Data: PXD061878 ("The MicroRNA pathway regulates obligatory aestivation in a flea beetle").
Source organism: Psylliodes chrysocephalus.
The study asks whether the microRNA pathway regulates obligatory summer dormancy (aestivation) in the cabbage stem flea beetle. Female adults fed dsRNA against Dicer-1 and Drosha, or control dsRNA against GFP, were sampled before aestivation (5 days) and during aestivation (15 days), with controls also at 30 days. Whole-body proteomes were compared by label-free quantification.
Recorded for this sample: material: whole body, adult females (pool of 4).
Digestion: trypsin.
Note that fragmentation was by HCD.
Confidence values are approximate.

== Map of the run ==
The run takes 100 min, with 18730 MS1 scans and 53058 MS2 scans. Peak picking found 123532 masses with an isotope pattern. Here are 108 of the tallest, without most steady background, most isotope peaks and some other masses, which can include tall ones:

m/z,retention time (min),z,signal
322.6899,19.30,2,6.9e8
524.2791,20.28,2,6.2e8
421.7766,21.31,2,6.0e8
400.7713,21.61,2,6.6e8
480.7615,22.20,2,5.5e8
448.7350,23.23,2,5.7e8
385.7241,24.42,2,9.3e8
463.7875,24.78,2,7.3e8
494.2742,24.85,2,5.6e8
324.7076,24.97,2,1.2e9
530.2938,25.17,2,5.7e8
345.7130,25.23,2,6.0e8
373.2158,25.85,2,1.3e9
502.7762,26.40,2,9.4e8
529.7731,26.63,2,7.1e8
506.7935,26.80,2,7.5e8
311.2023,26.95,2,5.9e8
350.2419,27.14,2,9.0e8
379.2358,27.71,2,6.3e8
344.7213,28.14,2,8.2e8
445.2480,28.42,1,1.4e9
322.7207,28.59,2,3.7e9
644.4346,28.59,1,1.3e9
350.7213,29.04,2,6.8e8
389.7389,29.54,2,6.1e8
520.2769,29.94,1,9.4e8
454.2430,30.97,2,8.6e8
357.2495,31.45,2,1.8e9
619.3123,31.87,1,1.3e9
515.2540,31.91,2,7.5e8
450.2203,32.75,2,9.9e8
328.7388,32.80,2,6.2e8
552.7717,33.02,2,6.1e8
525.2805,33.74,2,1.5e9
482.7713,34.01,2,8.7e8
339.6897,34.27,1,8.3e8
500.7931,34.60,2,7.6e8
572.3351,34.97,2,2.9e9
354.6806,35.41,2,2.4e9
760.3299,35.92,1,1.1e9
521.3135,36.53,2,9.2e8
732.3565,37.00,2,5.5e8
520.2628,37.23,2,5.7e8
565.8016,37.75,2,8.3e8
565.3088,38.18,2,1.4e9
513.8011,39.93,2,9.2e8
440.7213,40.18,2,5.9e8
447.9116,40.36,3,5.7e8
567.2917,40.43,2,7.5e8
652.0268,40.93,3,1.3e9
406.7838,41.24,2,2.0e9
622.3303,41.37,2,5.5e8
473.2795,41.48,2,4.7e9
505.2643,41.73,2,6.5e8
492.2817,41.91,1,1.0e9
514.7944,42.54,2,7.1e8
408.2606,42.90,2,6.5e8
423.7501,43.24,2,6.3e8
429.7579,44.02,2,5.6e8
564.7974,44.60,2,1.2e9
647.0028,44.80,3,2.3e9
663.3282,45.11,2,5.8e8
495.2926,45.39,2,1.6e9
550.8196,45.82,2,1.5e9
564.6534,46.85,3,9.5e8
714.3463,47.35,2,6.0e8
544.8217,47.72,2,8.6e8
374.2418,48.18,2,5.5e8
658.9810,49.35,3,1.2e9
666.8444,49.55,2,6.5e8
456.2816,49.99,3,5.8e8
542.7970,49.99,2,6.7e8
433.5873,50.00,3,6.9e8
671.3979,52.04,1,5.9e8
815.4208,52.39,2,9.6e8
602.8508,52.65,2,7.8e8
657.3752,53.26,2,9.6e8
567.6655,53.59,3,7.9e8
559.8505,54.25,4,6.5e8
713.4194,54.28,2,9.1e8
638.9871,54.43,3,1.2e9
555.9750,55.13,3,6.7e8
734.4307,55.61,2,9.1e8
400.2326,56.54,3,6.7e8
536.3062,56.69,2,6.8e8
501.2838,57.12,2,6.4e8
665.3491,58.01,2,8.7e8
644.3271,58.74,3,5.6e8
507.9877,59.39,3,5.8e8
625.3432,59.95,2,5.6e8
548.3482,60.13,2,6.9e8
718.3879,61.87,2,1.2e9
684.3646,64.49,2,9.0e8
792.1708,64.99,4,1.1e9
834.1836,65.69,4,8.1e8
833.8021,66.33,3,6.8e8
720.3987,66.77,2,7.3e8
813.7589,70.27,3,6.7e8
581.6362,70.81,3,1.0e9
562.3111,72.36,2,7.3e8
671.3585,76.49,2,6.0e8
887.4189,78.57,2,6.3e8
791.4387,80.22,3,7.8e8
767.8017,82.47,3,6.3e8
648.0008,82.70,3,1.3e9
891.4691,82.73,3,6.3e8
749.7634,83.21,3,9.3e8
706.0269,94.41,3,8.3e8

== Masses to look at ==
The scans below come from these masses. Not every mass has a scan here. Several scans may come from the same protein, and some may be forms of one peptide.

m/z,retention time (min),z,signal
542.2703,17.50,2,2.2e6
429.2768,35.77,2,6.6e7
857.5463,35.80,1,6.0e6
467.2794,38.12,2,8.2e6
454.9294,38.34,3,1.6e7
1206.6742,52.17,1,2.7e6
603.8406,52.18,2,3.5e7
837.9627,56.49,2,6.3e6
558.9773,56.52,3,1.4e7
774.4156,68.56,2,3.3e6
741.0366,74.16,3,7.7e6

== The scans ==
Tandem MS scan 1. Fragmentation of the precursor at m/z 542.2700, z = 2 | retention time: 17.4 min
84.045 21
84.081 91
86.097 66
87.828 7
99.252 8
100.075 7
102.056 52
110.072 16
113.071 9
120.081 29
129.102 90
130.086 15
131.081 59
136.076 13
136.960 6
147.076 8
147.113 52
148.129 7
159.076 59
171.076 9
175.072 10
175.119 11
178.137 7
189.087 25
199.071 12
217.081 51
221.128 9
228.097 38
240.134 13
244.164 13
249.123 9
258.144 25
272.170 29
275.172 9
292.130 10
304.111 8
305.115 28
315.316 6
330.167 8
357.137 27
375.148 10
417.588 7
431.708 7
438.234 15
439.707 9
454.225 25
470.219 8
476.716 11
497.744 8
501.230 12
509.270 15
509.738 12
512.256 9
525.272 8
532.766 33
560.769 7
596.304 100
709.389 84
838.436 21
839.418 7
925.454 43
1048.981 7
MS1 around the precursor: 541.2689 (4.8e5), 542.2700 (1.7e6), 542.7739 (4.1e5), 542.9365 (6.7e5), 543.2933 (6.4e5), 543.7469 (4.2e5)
Suggested sequence: ASSELSAYQK
Assignment confidence: very high, 99%
Fragment ions: 84.045: immonium E-H2O; 84.081: immonium K-NH3; 86.097: immonium L/I; 102.056: immonium E; 129.102: y1-H2O; 130.086: y1-NH3; 131.081: a2; 136.076: immonium Y; 147.076: int SS-CO; 147.113: y1; 159.076: b2; 175.072: int SS; 189.087: int SE-CO; 199.071: int SE-H2O; 217.081: int SE; 228.097: b3-H2O; 258.144: y2-NH3; 275.172: y2; 292.130: int YQ; 330.167: int SEL; 357.137: b4-H2O; 375.148: b4; 438.234: y3; 454.225: y8-H2O^2; 470.219: b5-H2O; 497.744: y9-H2O^2; 509.270: y4; 596.304: y5; 709.389: y6; 838.436: y7; 925.454: y8

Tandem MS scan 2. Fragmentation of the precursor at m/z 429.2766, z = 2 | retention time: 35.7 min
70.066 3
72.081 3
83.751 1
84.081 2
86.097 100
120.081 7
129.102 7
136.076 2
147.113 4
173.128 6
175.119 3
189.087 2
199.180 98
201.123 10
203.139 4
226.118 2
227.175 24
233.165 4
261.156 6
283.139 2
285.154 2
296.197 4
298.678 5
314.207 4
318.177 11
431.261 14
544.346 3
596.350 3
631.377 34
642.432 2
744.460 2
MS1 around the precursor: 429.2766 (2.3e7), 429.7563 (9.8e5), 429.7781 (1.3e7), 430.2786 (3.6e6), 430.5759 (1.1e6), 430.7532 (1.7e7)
Suggested sequence: LISILGNK
Assignment confidence: very high, 99%
Fragment ions: 84.081: immonium K-NH3; 86.097: immonium L/I; 129.102: y1-H2O; 147.113: y1; 173.128: int IS-CO; 199.180: a2; 201.123: int IS; 227.175: b2; 261.156: y2; 285.154: int LGN; 296.197: b3-H2O; 314.207: b3; 318.177: y3; 431.261: y4; 544.346: y5; 631.377: y6; 744.460: y7

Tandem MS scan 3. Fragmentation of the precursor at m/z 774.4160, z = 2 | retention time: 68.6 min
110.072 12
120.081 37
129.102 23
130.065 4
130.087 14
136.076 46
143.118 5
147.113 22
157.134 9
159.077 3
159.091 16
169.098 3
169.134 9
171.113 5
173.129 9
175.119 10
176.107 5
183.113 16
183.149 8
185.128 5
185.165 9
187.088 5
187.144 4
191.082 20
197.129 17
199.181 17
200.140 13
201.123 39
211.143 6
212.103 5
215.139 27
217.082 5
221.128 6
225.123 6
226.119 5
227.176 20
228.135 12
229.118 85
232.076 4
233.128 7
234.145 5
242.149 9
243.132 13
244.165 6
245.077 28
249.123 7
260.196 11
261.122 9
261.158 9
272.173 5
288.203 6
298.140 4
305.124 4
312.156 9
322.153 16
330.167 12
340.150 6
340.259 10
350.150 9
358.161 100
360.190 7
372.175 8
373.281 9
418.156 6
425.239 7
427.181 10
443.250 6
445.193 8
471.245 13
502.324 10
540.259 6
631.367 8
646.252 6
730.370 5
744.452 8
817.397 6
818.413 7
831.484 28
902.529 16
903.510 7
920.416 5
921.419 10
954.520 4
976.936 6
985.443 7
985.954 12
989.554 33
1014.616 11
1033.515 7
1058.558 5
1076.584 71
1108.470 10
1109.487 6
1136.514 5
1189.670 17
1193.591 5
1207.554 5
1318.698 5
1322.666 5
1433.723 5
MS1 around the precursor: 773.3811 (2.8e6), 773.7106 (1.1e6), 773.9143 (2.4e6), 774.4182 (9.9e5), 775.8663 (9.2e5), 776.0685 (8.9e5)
Suggested sequence: LDELSSASLEELIK via the M+1 peak
Assignment confidence: very high, 99%
Fragment ions: 129.102: y1-H2O; 130.087: y1-NH3; 147.113: y1; 159.077: int SA; 199.181: int LI-CO; 201.123: a2; 215.139: int EL-CO; 217.082: int DE-CO; 225.123: int EL-H2O; 227.176: int LI; 229.118: b2; 243.132: int EL; 245.077: int DE; 260.196: y2; 330.167: a3; 340.150: b3-H2O; 358.161: b3; 372.175: int LEE; 373.281: y3; 443.250: y8-NH3^2; 445.193: int DELS; 471.245: b4; 502.324: y4; 631.367: y5; 744.452: y6; 831.484: y7; 989.554: y9; 1076.584: y10; 1189.670: y11

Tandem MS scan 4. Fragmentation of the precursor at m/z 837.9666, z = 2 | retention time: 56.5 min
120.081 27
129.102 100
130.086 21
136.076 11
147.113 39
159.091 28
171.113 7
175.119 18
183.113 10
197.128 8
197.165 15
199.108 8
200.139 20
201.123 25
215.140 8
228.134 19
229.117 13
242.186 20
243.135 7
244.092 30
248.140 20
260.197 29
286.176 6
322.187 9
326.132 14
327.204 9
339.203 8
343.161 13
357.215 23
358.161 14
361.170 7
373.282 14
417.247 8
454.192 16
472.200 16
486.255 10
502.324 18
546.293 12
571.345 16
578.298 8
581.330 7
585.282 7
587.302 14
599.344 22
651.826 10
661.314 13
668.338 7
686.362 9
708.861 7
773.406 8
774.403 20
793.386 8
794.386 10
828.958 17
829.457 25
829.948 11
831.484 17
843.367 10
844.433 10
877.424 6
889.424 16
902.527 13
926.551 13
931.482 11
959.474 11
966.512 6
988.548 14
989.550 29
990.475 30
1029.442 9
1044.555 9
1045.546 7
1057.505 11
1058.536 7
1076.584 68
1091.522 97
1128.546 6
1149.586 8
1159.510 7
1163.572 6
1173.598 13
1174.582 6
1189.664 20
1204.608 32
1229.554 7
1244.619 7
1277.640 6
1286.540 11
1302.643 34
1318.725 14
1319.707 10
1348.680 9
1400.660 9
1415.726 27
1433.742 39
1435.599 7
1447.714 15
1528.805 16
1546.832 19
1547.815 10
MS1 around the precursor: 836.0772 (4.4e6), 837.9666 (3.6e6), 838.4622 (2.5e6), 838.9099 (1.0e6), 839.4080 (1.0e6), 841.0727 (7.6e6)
Suggested sequence: KLDELSSASLEELIK
Assignment confidence: high, 90%
Fragment ions: 129.102: y1-H2O; 130.086: y1-NH3; 147.113: y1; 242.186: b2; 260.197: y2; 339.203: b3-H2O; 357.215: b3; 358.161: int LDE; 373.282: y3; 486.255: b4; 502.324: y4; 571.345: a5; 578.298: b11-H2O^2; 581.330: b5-H2O; 587.302: b11^2; 599.344: b5; 651.826: b12^2; 686.362: b6; 708.861: y13-NH3^2; 773.406: b7; 828.958: precursor-H2O^2; 829.457: precursor-NH3^2; 831.484: y7; 844.433: b8; 902.527: y8; 931.482: b9; 989.550: y9; 1044.555: b10; 1076.584: y10; 1173.598: b11; 1189.664: y11; 1302.643: b12; 1318.725: y12; 1415.726: b13; 1433.742: y13; 1528.805: b14; 1546.832: y14

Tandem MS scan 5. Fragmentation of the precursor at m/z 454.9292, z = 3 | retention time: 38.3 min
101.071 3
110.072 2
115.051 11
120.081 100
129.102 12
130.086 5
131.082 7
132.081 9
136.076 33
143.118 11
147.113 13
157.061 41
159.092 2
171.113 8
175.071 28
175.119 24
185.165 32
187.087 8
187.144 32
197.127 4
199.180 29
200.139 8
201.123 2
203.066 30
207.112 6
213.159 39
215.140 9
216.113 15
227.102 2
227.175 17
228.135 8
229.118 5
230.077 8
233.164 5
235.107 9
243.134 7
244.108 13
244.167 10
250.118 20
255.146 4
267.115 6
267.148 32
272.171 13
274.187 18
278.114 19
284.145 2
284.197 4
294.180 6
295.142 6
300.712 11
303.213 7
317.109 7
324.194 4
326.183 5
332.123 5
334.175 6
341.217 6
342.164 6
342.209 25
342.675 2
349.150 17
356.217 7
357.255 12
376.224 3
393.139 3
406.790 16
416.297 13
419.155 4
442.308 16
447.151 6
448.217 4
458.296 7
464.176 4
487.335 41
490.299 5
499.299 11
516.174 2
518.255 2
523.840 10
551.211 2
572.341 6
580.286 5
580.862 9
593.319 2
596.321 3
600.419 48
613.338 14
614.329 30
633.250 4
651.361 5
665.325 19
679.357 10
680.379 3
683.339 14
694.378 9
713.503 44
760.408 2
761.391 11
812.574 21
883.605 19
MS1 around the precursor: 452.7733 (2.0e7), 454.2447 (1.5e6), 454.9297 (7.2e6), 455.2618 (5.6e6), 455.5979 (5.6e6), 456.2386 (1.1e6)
Suggested sequence: SDNYAVIIALKR
Assignment confidence: very high, 99%
Fragment ions: 136.076: immonium Y; 175.071: a2; 175.119: y1; 200.139: y3-NH3^2; 203.066: b2; 284.197: int AVI; 300.712: y5^2; 303.213: y2; 317.109: b3; 334.175: int YAV; 349.150: int NYA; 357.255: y6^2; 393.139: int DNY; 406.790: y7^2; 416.297: y3; 442.308: y8^2; 448.217: int NYAV; 464.176: int DNYA; 487.335: y4; 523.840: y9^2; 551.211: b5; 580.862: y10^2; 600.419: y5; 633.250: b6-NH3; 713.503: y6; 812.574: y7; 883.605: y8
Likely also present: FREFVINPTIK/3 at m/z 455.26, with 147.113: y1; 458.296: y4; 572.341: y5; 580.286: b4; 679.357: b5

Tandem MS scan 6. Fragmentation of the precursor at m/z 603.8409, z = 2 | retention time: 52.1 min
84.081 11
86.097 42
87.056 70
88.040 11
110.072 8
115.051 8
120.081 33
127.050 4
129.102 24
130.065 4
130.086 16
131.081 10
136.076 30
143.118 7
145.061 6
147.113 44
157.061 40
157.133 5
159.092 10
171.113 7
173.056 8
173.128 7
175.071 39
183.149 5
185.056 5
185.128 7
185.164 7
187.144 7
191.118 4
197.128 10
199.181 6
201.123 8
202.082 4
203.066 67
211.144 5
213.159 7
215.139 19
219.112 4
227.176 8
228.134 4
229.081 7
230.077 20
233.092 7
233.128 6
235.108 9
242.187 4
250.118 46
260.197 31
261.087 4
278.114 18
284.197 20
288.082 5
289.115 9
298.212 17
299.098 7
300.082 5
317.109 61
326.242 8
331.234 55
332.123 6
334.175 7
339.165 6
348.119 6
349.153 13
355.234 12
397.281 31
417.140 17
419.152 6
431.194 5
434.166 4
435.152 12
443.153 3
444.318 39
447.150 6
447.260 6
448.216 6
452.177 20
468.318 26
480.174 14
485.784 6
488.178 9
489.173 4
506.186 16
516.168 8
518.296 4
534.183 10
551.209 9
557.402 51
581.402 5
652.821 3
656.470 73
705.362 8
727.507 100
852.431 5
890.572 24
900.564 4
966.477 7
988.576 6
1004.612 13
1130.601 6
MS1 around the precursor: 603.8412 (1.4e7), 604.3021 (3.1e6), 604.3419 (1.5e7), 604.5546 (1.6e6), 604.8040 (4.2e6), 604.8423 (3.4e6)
Compared with scan 5, the neutral mass is about 156.10 Da lighter. Recurring here: that scan's b2, b3 and b5. Moved by the same mass: that scan's y2 to 147.113 (y1 here), y3 to 260.197 (y2 here), y4 to 331.234 (y3 here), y5 to 444.318 (y4 here), y6 to 557.402 (y5 here).
Suggested sequence: SDNYAVIIALK
Assignment confidence: very high, 99%
Fragment ions: 84.081: immonium K-NH3; 86.097: immonium L/I; 87.056: immonium N; 88.040: immonium D; 129.102: y1-H2O; 130.086: y1-NH3; 136.076: immonium Y; 143.118: int AV-CO; 147.113: y1; 157.133: int IA-CO; 171.113: int AV; 175.071: a2; 185.056: b2-H2O; 185.128: int IA; 185.164: int VI-CO; 199.181: int II-CO; 202.082: int DN-CO; 203.066: b2; 213.159: int VI; 227.176: int II; 230.077: int DN; 235.108: int YA; 242.187: y2-H2O; 250.118: int NY-CO; 260.197: y2; 278.114: int NY; 284.197: int AVI; 289.115: a3; 298.212: int IIA; 299.098: b3-H2O; 300.082: b3-NH3; 317.109: b3; 326.242: int VII; 331.234: y3; 334.175: int YAV; 349.153: int NYA; 397.281: int AVII; 444.318: y4; 447.260: int YAVI; 448.216: int NYAV; 452.177: a4; 480.174: b4; 534.183: b5-NH3; 551.209: b5; 557.402: y5; 656.470: y6; 727.507: y7; 890.572: y8; 1004.612: y9

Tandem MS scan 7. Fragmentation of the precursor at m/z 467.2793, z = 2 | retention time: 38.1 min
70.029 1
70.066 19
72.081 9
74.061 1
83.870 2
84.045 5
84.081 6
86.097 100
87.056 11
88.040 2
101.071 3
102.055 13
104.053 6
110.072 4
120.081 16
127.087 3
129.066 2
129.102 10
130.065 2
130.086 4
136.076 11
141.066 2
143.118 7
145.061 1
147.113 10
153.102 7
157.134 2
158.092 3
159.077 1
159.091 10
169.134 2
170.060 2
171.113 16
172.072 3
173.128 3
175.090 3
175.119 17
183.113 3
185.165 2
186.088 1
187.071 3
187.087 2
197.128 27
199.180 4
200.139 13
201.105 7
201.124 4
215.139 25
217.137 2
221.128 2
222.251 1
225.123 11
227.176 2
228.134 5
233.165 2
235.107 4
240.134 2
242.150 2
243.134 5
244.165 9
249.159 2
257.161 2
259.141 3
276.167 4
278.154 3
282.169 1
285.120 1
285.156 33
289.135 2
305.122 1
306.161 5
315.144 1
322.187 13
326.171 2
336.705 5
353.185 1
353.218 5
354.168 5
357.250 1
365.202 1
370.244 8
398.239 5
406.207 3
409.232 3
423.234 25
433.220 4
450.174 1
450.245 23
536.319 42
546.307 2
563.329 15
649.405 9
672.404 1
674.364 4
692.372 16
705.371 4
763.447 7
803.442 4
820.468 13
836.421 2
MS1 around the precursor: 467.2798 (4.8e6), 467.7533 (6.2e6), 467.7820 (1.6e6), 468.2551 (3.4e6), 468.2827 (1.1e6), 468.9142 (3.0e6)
Suggested sequence: LGNIIFTR
Assignment confidence: very high, 99%
Fragment ions: 74.061: immonium T; 86.097: immonium L/I; 87.056: immonium N; 120.081: immonium F; 143.118: a2; 153.102: b2-H2O; 158.092: y1-NH3; 171.113: b2; 172.072: int GN; 175.119: y1; 199.180: int II-CO; 200.139: int NI-CO; 227.176: int II; 228.134: int NI; 257.161: a3; 259.141: y2-NH3; 276.167: y2; 285.156: b3; 370.244: a4; 398.239: b4; 406.207: y3-NH3; 423.234: y3; 536.319: y4; 649.405: y5; 763.447: y6; 803.442: y7-NH3; 820.468: y7

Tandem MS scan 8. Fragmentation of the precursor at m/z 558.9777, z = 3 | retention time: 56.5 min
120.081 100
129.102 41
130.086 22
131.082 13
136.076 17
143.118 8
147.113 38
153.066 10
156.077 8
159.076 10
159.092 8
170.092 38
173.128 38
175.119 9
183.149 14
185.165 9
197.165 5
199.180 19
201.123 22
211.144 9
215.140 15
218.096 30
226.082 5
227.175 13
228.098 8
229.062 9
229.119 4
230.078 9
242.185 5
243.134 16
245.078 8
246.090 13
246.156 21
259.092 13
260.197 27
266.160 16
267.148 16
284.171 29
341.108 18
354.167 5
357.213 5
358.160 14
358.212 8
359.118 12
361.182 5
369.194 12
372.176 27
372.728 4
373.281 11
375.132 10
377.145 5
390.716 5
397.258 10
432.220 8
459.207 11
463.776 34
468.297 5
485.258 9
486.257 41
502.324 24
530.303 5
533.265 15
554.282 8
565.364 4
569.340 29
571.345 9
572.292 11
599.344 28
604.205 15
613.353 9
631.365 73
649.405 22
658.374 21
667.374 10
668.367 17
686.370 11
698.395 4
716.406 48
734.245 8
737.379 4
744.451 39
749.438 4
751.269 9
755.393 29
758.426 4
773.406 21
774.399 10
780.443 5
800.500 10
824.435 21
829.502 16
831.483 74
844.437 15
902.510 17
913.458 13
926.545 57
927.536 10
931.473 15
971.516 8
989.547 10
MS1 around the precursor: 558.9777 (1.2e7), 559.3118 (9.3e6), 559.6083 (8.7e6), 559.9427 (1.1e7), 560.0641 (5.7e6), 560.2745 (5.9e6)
The same neutral mass as scan 4, in a different charge state and at about the same time. Recurring here: that scan's b9, y1, y2, y3, y4, y7, y8 and y9.
Suggested sequence: KLDELSSASLEELIK
Assignment confidence: very high, 99%
Fragment ions: 129.102: y1-H2O; 130.086: y1-NH3; 147.113: y1; 242.185: b2; 260.197: y2; 354.167: int LEE-H2O; 357.213: b3; 358.160: int LDE; 372.176: int LEE; 372.728: y6^2; 373.281: y3; 459.207: int SLEE; 485.258: int LEEL; 486.257: b4; 502.324: y4; 571.345: a5; 599.344: b5; 613.353: y5-H2O; 631.365: y5; 658.374: a6; 668.367: b6-H2O; 686.370: b6; 744.451: y6; 755.393: b7-H2O; 773.406: b7; 831.483: y7; 844.437: b8; 902.510: y8; 913.458: b9-H2O; 931.473: b9; 989.547: y9
Likely also present: NMENDFPLFTAIHK/3 at m/z 559.61, with 246.090: b2; 284.171: y2; 375.132: b3; 397.258: y3; 569.340: y5; 604.205: b5; 716.406: y6; 751.269: b6; 926.545: y8

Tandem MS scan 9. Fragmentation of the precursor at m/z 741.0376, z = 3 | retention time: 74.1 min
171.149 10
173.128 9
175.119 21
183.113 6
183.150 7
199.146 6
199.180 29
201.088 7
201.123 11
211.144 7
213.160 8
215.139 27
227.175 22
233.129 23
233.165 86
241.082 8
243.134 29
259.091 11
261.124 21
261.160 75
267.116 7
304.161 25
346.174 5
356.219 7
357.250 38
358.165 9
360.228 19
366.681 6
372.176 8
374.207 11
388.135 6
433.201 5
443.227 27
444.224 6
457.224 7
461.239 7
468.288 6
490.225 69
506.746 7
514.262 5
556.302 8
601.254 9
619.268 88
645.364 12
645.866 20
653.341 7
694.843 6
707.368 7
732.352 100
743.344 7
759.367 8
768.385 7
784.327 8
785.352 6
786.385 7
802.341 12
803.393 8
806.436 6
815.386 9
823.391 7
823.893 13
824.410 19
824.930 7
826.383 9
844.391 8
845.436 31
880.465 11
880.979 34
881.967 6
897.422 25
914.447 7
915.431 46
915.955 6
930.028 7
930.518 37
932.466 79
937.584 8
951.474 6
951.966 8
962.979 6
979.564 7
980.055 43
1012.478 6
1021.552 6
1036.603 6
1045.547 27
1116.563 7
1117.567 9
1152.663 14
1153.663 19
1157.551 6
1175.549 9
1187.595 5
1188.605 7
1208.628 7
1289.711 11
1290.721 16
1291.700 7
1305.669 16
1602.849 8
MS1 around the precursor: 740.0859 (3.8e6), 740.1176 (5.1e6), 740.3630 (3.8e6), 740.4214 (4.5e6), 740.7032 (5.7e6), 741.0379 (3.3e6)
Suggested sequence: ILEEEETAPYLSLIEGEER via the M+1 peak
Assignment confidence: very high, 99%
Fragment ions: 173.128: int LS-CO; 175.119: y1; 183.113: int LS-H2O; 199.180: a2; 201.123: int LS; 215.139: int LE-CO; 227.175: b2; 233.129: int PY-CO; 241.082: int EE-H2O; 243.134: int LE; 259.091: int EE; 261.124: int PY; 304.161: y2; 356.219: b3; 358.165: y6-NH3^2; 366.681: y6^2; 372.176: int LEE; 374.207: int PYL; 388.135: int EEE; 433.201: y3; 461.239: int PYLS; 490.225: y4; 601.254: y5-H2O; 619.268: y5; 653.341: y11^2; 732.352: y6; 743.344: b6; 826.383: b7-H2O; 844.391: b7; 845.436: y7; 897.422: b8-H2O; 914.447: y8-H2O; 915.431: b8; 932.466: y8; 1012.478: b9; 1045.547: y9; 1175.549: b10; 1208.628: y10; 1305.669: y11

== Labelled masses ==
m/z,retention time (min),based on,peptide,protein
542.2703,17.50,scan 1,ASSELSAYQK,Proteasome subunit alpha type (A0A9P0G5Y6)
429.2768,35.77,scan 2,LISILGNK,Proteasome subunit alpha type (A0A9P0G5Y6)
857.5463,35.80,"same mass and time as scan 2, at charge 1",LISILGNK,Proteasome subunit alpha type (A0A9P0G5Y6)
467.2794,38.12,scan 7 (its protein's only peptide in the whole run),LGNIIFTR,Uncharacterized protein (A0A9P0GJN3) (rests on one peptide)
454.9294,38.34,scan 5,SDNYAVIIALKR,Proteasome subunit alpha type (A0A9P0G5Y6)
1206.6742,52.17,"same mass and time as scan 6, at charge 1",SDNYAVIIALK,Proteasome subunit alpha type (A0A9P0G5Y6)
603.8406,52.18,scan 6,SDNYAVIIALK,Proteasome subunit alpha type (A0A9P0G5Y6)
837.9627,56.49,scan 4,KLDELSSASLEELIK,Proteasome subunit alpha type (A0A9P0G5Y6)
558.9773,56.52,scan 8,KLDELSSASLEELIK,Proteasome subunit alpha type (A0A9P0G5Y6)
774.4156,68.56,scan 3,LDELSSASLEELIK via the M+1 peak,Proteasome subunit alpha type (A0A9P0G5Y6)
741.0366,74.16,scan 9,ILEEEETAPYLSLIEGEER via the M+1 peak,Proteasome subunit alpha type (A0A9P0G5Y6)

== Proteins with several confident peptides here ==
- Scans 1, 2, 3, 4, 5, 6, 8 and 9: 7 peptides of Proteasome subunit alpha type (PSYICH_LOCUS2508, A0A9P0G5Y6). These scans cover residues 40-61, 108-115, 175-189 and 223-241 of its 280 residues.